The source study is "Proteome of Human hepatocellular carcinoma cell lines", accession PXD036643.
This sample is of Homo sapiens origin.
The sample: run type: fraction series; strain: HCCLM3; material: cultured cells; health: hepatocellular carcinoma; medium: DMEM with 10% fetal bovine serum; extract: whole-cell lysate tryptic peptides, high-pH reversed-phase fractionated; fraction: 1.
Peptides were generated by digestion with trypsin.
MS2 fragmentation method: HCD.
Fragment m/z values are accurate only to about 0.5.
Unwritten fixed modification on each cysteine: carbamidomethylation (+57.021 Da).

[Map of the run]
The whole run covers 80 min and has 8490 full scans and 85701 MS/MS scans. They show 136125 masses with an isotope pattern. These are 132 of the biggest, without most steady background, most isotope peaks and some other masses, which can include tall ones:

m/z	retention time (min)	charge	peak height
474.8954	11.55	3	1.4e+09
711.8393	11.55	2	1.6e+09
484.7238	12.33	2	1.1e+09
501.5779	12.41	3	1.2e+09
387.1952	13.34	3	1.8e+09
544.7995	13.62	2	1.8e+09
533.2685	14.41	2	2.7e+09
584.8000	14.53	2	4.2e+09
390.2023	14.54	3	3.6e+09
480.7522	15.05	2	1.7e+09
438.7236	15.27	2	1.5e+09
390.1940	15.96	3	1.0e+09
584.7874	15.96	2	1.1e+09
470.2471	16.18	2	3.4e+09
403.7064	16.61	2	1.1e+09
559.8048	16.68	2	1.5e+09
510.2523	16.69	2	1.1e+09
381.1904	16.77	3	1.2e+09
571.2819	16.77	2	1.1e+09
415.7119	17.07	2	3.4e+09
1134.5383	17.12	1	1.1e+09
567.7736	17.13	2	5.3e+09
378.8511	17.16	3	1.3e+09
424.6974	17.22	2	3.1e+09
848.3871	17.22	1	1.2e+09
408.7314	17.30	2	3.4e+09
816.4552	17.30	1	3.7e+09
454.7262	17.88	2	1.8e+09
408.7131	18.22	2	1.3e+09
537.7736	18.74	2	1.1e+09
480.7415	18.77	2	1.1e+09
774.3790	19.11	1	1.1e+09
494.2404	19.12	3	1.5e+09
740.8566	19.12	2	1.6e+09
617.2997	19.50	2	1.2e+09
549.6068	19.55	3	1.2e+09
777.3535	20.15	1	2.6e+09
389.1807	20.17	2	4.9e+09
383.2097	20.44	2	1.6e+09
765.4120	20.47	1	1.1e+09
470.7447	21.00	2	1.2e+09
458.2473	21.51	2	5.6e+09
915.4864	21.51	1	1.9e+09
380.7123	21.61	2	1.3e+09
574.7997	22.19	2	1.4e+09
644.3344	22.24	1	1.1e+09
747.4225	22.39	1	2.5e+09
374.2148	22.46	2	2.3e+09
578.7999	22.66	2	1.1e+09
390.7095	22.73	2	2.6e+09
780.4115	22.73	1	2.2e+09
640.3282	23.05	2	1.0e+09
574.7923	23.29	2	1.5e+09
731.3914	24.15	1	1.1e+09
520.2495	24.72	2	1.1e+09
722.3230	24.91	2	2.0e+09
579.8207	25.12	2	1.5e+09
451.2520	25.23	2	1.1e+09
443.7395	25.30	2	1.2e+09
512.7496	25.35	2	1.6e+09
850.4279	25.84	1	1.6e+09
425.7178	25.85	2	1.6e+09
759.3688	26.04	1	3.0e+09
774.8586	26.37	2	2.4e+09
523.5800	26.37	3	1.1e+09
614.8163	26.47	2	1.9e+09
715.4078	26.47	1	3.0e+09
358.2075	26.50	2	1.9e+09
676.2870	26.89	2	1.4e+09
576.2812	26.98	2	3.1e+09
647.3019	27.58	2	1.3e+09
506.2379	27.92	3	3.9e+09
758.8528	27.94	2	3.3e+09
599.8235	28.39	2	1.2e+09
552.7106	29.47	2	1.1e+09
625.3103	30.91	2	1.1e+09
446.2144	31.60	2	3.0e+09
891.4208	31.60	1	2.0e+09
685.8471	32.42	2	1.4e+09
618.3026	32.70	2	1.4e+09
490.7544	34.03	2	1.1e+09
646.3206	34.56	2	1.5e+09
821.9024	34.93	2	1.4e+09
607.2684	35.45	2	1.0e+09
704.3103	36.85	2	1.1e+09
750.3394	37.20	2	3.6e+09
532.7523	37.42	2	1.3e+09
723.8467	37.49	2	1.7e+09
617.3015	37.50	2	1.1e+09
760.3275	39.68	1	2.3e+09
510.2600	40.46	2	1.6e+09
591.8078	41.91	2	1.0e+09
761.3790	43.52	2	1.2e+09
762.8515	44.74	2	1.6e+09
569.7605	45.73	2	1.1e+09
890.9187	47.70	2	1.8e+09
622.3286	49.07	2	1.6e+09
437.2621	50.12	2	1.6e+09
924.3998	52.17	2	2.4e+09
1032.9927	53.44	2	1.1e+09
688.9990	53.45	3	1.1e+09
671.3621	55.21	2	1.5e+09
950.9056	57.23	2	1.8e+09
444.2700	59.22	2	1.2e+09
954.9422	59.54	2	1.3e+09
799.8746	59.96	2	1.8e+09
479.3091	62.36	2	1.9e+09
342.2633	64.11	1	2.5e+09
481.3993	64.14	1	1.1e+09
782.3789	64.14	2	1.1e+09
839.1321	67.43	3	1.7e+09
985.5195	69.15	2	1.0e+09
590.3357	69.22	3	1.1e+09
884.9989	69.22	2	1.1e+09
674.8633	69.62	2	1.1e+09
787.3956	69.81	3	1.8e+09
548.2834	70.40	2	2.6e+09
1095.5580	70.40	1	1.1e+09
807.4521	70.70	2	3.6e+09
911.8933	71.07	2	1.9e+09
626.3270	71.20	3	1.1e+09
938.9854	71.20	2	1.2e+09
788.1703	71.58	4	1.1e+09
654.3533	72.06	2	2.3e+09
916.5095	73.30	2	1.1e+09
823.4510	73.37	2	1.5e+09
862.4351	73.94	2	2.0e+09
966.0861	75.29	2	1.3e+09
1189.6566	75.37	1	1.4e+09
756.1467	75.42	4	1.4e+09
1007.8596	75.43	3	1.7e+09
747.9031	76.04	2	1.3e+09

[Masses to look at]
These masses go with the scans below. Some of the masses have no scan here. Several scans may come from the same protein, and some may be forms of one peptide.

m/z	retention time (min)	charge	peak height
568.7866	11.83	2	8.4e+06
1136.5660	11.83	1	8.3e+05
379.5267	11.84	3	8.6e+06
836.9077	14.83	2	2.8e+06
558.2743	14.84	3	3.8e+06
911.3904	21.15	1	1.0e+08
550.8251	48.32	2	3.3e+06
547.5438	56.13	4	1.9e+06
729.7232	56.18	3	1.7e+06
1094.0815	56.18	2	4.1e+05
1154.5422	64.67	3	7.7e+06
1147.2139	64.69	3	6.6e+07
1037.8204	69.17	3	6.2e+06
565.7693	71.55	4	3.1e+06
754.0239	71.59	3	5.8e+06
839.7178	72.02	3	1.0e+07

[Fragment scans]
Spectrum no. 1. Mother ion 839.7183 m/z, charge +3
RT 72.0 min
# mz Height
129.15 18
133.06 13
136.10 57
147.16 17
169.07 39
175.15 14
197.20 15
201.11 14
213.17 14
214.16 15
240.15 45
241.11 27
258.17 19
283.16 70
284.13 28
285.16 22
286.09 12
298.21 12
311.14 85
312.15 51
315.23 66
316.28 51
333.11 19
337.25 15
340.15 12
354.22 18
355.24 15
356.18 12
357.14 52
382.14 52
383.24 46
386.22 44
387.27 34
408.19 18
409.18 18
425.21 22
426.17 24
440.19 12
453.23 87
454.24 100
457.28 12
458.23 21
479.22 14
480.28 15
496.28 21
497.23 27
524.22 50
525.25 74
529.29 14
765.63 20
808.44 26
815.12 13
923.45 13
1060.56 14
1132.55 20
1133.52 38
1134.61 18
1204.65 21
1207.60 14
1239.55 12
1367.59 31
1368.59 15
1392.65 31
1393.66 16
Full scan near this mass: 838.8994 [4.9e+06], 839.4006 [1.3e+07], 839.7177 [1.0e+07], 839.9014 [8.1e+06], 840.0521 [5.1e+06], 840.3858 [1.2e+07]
Candidates:
1) CPVTVCGDVHGQFHDLMELFR 99%
Protein: Serine/threonine-protein phosphatase 2A catalytic subunit beta isoform (PPP2CB, P62714) (or a close relative)
Peak assignments: y1+ +R at 175.15; y6+ at 808.44; y7+ +D at 923.45; y8+ +H at 1060.56; y9+ +F at 1207.60; y11+ +GQ at 1392.65; y12++ +H at 765.63; y13++ +V at 815.12; b2+ +CP at 258.17; b3+ +V at 357.14; b4+ +T at 458.23; b2-H2O+ at 240.15; a1+ at 133.06; a5+ at 529.29; b4-H2O+ or y10-H2O+++ at 440.19; y11+ isotope at 1393.66

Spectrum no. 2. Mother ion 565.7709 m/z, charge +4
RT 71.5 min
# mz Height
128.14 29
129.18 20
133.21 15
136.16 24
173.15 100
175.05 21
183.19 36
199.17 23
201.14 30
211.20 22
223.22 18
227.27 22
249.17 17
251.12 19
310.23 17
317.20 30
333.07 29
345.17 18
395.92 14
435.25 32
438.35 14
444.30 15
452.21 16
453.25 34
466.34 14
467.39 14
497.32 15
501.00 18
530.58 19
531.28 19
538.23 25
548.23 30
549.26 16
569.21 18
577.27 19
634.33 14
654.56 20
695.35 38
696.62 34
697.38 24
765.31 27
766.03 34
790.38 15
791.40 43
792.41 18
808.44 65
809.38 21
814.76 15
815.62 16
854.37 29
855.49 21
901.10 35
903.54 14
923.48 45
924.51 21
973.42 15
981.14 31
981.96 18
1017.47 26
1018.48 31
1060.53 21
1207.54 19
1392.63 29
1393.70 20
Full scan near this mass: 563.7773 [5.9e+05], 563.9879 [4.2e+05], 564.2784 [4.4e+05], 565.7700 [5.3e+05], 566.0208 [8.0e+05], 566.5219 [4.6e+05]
Against scan 1, this peptide measures about 257.08 Da lighter. Recurring here: that scan's y1+, y6+, y7+, y8+, y9+, y11+, y12++ and y13++. Moved by the same mass: scan 1's b4+ to 201.14 (b2+ here).
Candidates:
1) VTVCGDVHGQFHDLMELFR 99%
Protein: Serine/threonine-protein phosphatase 2A catalytic subunit beta isoform (PPP2CB, P62714) (or a close relative)
Peak assignments: y1+ +R at 175.05; y3+ +LF at 435.25; y5+ +ME at 695.35; y6+ +L at 808.44; y7+ +D at 923.48; y8+ +H at 1060.53; y9+ +F at 1207.54; y11+ +GQ at 1392.63; y12++ +H at 765.31; y13++ +V at 814.76; y15++ +GD at 901.10; y16++ +C at 981.14; y16+++ at 654.56; b2+ +VT at 201.14; y6-H2O+ at 790.38; y6-NH3+ at 791.40; a2+ at 173.15; y6-NH3+ isotope at 792.41; y6+ isotope at 809.38; y7+ isotope at 924.51; y11+ isotope at 1393.70

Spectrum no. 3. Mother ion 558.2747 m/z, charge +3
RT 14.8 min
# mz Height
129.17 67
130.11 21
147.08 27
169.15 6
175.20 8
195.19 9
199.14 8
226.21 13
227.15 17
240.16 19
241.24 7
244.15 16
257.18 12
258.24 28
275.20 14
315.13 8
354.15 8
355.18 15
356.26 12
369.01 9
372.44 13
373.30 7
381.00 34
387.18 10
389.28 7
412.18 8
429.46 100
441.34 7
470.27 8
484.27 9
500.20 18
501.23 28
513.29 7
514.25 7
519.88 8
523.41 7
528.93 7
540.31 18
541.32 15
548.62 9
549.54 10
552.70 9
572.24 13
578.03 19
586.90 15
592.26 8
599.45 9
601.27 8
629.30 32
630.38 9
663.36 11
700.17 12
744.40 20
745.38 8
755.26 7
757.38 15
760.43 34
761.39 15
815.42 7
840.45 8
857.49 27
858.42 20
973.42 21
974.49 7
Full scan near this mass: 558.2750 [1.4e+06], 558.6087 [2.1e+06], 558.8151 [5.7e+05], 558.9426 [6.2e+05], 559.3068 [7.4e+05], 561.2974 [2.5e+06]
Candidates:
1) DRDLEQTDKAPEQK 99%
Protein: Microtubule-associated protein 1A (MAP1A, P78559)
Peak assignments: y1+ +K at 147.08; y2+ +Q at 275.20; y4+ +PE at 501.23; y5+ +A at 572.24; y7+ +DK at 815.42; b3+ +DRD at 387.18; b4+ +L at 500.20; b5+ +E at 629.30; b5++ at 315.13; b6+ +Q at 757.38; b8+ +TD at 973.42; b10++ +KA at 586.90; b12++ +PE at 700.17; y1-H2O+ at 129.17; y2-H2O+ at 257.18; y4-NH3+ at 484.27; b7-H2O+ at 840.45; a2+ at 244.15; a5+ at 601.27; b7++ or y11+++ at 429.46; b5+ isotope at 630.38; b8+ isotope at 974.49

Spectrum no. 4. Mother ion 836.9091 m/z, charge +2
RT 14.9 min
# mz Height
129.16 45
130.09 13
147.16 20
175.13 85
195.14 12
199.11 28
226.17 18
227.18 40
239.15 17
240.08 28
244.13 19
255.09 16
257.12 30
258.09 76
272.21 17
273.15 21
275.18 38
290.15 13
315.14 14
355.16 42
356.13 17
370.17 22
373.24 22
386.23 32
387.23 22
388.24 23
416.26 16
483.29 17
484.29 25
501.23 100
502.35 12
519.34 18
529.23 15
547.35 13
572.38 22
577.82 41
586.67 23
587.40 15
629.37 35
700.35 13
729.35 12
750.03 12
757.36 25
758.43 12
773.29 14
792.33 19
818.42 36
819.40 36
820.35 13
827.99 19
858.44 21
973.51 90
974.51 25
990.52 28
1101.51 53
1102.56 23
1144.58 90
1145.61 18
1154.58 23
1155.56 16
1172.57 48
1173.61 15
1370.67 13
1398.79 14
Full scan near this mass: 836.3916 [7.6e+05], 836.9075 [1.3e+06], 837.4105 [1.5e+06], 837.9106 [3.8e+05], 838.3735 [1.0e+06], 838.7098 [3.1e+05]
Same neutral mass as scan 3, at another charge and at about the same time. Shared peaks include that scan's b5+, b6+, b8+, y1+, y2+, y4+ and y5+.
Candidates:
1) DRDLEQTDKAPEQK 99%
Protein: Microtubule-associated protein 1A (MAP1A, P78559)
Peak assignments: y1+ +K at 147.16; y2+ +Q at 275.18; y4+ +PE at 501.23; y5+ +A at 572.38; y6+ +K at 700.35; y10+ at 1173.61; y10++ at 587.40; b2+ +DR at 272.21; b5+ +DLE at 629.37; b6+ +Q at 757.36; b7+ +T at 858.44; b8+ +D at 973.51; b9+ +K at 1101.51; b10+ +A at 1172.57; b12+ +PE at 1398.79; y1-H2O+ at 129.16; y2-H2O+ at 257.12; y3-H2O+ at 386.23; y4-NH3+ at 484.29; b2-NH3+ at 255.09; b3-NH3+ at 370.17; b10-H2O+ at 1154.58; a2+ at 244.13; a6+ at 729.35; a12+ at 1370.67; y4-H2O+ or b4-NH3+ at 483.29; parent-H2O++ at 827.99; y4+ isotope at 502.35; b6+ isotope at 758.43; b8+ isotope at 974.51; b9+ isotope at 1102.56

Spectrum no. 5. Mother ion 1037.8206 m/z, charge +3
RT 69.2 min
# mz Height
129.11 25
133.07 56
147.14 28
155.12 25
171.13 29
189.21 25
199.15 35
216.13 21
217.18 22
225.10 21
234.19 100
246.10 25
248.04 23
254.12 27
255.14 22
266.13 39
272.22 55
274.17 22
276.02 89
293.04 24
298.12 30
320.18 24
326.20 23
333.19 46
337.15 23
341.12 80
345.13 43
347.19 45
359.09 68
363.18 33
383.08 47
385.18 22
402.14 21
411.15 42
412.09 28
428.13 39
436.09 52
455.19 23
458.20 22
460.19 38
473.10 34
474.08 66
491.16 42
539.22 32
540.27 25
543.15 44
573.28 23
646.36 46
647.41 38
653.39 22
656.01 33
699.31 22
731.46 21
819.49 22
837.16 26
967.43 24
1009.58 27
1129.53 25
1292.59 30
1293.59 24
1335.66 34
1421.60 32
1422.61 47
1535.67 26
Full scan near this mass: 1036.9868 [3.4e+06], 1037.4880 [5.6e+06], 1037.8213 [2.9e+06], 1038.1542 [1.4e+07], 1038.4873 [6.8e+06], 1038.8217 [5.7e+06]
Candidates:
1) ESCDCLQGFQLTHSLGGGTGSGMGTLLISK 45%
2) ESCDCLQGFQLTHSLGGGTGSGMGTLLLSK 45%
Leucine and isoleucine cannot be told apart here.
Protein: Tubulin beta-4B chain (TUBB4B, P68371) (or a close relative)
Peak assignments under the best match: y1+ +K at 147.14; y2+ +S at 234.19; y3+ +I at 347.19; y4+ +L at 460.19; y5+ +L at 573.28; y7+ +GT at 731.46; y15+ at 1335.66; y17+ +SL at 1535.67; y18++ +H at 837.16; y1-H2O+ at 129.11; y2-H2O+ at 216.13; b3-H2O+ at 359.09; b4-H2O+ at 474.08; b12-H2O+ at 1421.60; b3++ or a2+ at 189.21; b2+ or y2-NH3+ at 217.18

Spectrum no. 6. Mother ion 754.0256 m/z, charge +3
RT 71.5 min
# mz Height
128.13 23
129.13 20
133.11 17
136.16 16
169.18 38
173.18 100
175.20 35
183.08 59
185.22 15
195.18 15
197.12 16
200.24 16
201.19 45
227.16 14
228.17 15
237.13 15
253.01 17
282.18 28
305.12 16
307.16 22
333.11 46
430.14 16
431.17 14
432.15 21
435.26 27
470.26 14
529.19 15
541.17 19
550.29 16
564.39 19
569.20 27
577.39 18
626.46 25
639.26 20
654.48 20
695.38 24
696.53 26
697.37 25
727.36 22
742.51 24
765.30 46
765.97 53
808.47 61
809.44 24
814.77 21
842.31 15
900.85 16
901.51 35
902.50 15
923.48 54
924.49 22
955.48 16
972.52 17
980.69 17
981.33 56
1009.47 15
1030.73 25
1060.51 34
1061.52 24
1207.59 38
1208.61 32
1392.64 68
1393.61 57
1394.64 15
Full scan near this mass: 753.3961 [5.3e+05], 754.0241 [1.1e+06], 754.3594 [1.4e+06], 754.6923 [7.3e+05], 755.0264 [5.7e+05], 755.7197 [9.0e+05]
Same neutral mass as scan 2, at another charge and at about the same time. The peaks in common include scan 2's y8+, y9+, y11+, y12++, y13++, y15++, y16++ and y16+++.
Candidates:
1) VTVCGDVHGQFHDLMELFR 99%
Protein: Serine/threonine-protein phosphatase 2A catalytic subunit beta isoform (PPP2CB, P62714) (or a close relative)
Peak assignments: y1+ +R at 175.20; y3+ +LF at 435.26; y4+ +E at 564.39; y5+ +M at 695.38; y6+ +L at 808.47; y7+ +D at 923.48; y8+ +H at 1060.51; y9+ +F at 1207.59; y11+ +GQ at 1392.64; y12++ +H at 765.30; y13++ +V at 814.77; y15++ +GD at 900.85; y16++ +C at 981.33; y16+++ at 654.48; y17++ +V at 1030.73; b2+ +VT at 201.19; y2-NH3+ at 305.12; b2-H2O+ at 183.08; b3-H2O+ at 282.18; a2+ at 173.18; y6+ isotope at 809.44; y7+ isotope at 924.49; y8+ isotope at 1061.52; y9+ isotope at 1208.61; y11+ isotope at 1393.61

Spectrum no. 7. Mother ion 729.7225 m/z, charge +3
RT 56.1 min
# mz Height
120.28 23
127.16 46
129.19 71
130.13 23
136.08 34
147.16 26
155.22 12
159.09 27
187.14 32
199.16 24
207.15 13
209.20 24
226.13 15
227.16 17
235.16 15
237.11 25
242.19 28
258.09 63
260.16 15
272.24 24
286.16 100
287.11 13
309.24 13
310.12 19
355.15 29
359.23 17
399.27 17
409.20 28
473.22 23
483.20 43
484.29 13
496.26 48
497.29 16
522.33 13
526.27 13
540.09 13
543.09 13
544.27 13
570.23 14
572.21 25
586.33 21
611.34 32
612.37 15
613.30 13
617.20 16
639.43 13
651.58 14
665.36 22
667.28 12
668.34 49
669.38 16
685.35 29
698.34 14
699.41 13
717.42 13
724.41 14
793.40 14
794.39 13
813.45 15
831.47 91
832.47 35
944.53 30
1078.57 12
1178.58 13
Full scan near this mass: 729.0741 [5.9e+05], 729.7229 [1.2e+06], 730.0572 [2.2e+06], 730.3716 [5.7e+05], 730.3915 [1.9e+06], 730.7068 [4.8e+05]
Candidates:
1) VWIKPGAEQSFLYGN(+0.98)HVLK 95%
Protein: 60S ribosome subunit biogenesis protein NIP7 homolog (NIP7, Q9Y221)
Peak assignments: y1+ +K at 147.16; y2+ +L at 260.16; y3+ +V at 359.23; y4+ +H at 496.26; y5+ +N(+0.98) at 611.34; y6+ +G at 668.34; y7+ +Y at 831.47; y8+ +L at 944.53; y10+ +SF at 1178.58; b2+ +VW at 286.16; b3+ +I at 399.27; y1-H2O+ at 129.19; y2-H2O+ at 242.19; y7-H2O+ at 813.45; b10-H2O+ at 1078.57; a2+ at 258.09; imm(Y) at 136.08; imm(W) at 159.09; y4+ isotope at 497.29; y5+ isotope at 612.37; y6+ isotope at 669.38; y7+ isotope at 832.47

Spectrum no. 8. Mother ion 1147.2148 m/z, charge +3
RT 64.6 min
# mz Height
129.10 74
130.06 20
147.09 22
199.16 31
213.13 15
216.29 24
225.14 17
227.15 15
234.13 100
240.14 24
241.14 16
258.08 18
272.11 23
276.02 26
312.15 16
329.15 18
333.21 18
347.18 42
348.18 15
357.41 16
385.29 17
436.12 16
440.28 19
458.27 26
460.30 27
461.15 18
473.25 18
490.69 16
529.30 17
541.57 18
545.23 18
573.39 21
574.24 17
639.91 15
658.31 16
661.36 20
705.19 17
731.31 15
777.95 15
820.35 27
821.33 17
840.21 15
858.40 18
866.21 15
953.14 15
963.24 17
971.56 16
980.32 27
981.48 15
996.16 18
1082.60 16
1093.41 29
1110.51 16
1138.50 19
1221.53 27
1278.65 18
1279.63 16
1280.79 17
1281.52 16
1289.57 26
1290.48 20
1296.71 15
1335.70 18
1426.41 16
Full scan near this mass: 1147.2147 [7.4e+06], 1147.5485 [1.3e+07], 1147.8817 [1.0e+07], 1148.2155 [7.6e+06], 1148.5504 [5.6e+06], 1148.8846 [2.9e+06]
Candidates:
1) KEAESCDCLQGFQLTHSLGGGTGSGMGTLLISK 70%
2) KEAESCDCLQGFQLTHSLGGGTGSGMGTLLLSK 25%
Leucine and isoleucine cannot be told apart here.
Protein: Tubulin beta-4B chain (TUBB4B, P68371) (or a close relative)
Peak assignments under the best match: y1+ +K at 147.09; y2+ +S at 234.13; y3+ +I at 347.18; y4+ +L at 460.30; y5+ +L at 573.39; y7+ +GT at 731.31; y14+ at 1278.65; y15+ +G at 1335.70; b2+ +KE at 258.08; b3+ +A at 329.15; b4+ +E at 458.27; b5+ +S at 545.23; b6+ +C at 705.19; b7+ +D at 820.35; b8+ +C at 980.32; b8++ at 490.69; b9+ +L at 1093.41; b10+ +Q at 1221.53; b16++ at 953.14; b21++ at 1138.50; b25++ at 1289.57; y1-H2O+ at 129.10; b2-H2O+ at 240.14; b3-NH3+ at 312.15; b25-H2O++ at 1280.79; b11++ or y14++ at 639.91; b7+ isotope at 821.33; b8+ isotope at 981.48; y14+ isotope at 1279.63

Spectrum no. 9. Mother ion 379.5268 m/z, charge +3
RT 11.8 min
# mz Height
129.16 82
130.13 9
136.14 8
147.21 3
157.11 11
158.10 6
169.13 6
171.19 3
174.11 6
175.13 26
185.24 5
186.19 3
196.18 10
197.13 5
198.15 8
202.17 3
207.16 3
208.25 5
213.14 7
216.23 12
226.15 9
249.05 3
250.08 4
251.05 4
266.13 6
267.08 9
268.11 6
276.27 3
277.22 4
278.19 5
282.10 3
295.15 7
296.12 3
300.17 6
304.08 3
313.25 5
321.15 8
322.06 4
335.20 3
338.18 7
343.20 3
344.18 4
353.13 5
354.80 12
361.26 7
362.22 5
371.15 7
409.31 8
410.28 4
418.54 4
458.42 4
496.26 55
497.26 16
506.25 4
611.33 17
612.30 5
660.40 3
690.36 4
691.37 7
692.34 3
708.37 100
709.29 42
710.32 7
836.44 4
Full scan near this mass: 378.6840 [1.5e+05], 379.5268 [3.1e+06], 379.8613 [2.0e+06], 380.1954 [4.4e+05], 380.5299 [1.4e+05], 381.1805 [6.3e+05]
Candidates:
1) VNSKPDSAYR 99%
Protein: Fatty acid CoA ligase Acsl3 (ACSL3, O95573)
Peak assignments: y1+ +R at 175.13; y2+ +Y at 338.18; y3+ +A at 409.31; y4+ +S at 496.26; y5+ +D at 611.33; y6+ +P at 708.37; y6++ at 354.80; y7+ +K at 836.44; y1-H2O+ at 157.11; b2-H2O+ at 196.18; b6++ or y2-NH3+ at 321.15; imm(Y) at 136.14; y4+ isotope at 497.26; y5+ isotope at 612.30; y6+ isotope at 709.29

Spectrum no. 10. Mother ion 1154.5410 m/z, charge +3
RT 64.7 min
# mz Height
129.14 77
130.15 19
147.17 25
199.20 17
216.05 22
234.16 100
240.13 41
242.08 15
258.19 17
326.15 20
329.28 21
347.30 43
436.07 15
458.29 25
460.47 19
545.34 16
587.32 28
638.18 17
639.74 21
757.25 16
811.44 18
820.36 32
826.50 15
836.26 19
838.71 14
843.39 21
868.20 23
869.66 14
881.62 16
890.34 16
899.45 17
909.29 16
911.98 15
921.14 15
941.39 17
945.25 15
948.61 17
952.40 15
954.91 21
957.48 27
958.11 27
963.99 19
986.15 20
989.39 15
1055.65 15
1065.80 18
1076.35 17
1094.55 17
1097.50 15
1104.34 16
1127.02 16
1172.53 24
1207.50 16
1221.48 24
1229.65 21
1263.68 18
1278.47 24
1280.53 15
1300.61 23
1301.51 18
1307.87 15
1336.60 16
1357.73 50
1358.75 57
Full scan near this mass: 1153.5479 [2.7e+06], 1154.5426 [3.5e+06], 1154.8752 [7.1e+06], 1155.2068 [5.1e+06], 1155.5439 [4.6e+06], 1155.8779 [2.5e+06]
Candidates:
1) KEAESCDCLQGFQLTHSLGGGTGSGMGTLLISK and a sodium ion in place of a proton (+21.982 Da), position not fixed by the fragments 20%
2) KEAESCDCLQGFQLTHSLGGGTGSGMGTLLLSK with a sodium ion in place of a proton (+21.982 Da) (unlocalised) 20%
Leucine and isoleucine cannot be told apart here.
Protein: Tubulin beta-4B chain (TUBB4B, P68371) (or a close relative), if the peptide is right
Peak assignments under the best match: y1+ +K at 147.17; y2+ +S at 234.16; y3+ +I at 347.30; b2+ +KE at 258.19; b3+ +A at 329.28; b4+ +E at 458.29; b5+ +S at 545.34; y1-H2O+ at 129.14; b2-H2O+ at 240.13; b9-H2O+ at 1097.50; b16-H2O++ at 954.91; y4+ or y9++ at 460.47; b16++ or b28+++ at 963.99; b11+ or b25++ at 1300.61

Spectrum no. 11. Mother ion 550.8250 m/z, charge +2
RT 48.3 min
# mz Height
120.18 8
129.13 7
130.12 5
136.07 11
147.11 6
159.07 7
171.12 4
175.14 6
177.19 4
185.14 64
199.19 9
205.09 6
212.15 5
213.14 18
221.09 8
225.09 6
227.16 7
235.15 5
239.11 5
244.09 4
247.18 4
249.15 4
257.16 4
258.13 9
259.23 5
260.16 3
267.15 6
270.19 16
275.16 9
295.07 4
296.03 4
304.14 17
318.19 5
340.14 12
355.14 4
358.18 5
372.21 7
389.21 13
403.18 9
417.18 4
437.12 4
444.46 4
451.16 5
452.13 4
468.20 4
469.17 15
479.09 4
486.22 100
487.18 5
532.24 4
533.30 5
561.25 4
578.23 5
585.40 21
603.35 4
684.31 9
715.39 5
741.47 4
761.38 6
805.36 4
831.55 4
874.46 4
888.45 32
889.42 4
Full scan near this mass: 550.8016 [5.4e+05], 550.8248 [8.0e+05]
Candidates:
1) VIGFVVPNQK 99%
Protein: Fatty acid CoA ligase Acsl3 (ACSL3, O95573)
Peak assignments: y1+ +K at 147.11; y2+ +Q at 275.16; y3+ +N at 389.21; y4+ +P at 486.22; y5+ +V at 585.40; y6+ +V at 684.31; y7+ +F at 831.55; y8+ +G at 888.45; b2+ +VI at 213.14; b3+ +G at 270.19; b4+ +F at 417.18; y1-H2O+ at 129.13; y2-H2O+ at 257.16; y2-NH3+ at 258.13; y3-NH3+ at 372.21; y4-H2O+ at 468.20; y4-NH3+ at 469.17; a2+ at 185.14; imm(F) at 120.18; y4+ isotope at 487.18; y8+ isotope at 889.42

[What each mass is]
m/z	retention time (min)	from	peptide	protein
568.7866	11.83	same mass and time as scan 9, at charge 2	VNSKPDSAYR	ACSL3
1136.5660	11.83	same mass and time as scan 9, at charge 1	VNSKPDSAYR	ACSL3
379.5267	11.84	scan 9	VNSKPDSAYR	ACSL3
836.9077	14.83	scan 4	DRDLEQTDKAPEQK	MAP1A
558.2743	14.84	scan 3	DRDLEQTDKAPEQK	MAP1A
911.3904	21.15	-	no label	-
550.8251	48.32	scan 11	VIGFVVPNQK	ACSL3
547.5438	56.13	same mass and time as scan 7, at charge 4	VWIKPGAEQSFLYGN(+0.98)HVLK	NIP7
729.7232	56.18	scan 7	VWIKPGAEQSFLYGN(+0.98)HVLK	NIP7
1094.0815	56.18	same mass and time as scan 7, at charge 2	VWIKPGAEQSFLYGN(+0.98)HVLK	NIP7
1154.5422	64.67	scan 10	KEAESCDCLQGFQLTHSLGGGTGSGMGTLLISK with a sodium ion in place of a proton (+21.982 Da) (unlocalised) (only a guess)	TUBB4B (or a close relative), if the peptide is right
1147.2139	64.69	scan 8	KEAESCDCLQGFQLTHSLGGGTGSGMGTLLISK (I or L uncertain)	TUBB4B (or a close relative)
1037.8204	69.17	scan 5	ESCDCLQGFQLTHSLGGGTGSGMGTLLISK (I or L uncertain)	TUBB4B (or a close relative)
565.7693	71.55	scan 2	VTVCGDVHGQFHDLMELFR	PPP2CB (or a close relative)
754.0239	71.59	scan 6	VTVCGDVHGQFHDLMELFR	PPP2CB (or a close relative)
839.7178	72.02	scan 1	CPVTVCGDVHGQFHDLMELFR	PPP2CB (or a close relative)

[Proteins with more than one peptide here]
- Scans 1, 2 and 6: 2 peptides of Serine/threonine-protein phosphatase 2A catalytic subunit beta isoform (PPP2CB, P62714). These scans cover residues 50-70 of its 309 residues. Each could also come from a close relative.
- Scans 5 and 8: 2 peptides of Tubulin beta-4B chain (TUBB4B, P68371). These scans cover residues 122-154 of its 445 residues. Each could also come from a close relative. Scan 10 may belong here too.
- Scans 9 and 11: 2 peptides of Fatty acid CoA ligase Acsl3 (ACSL3, O95573). These scans cover residues 60-69 and 621-630 of its 720 residues.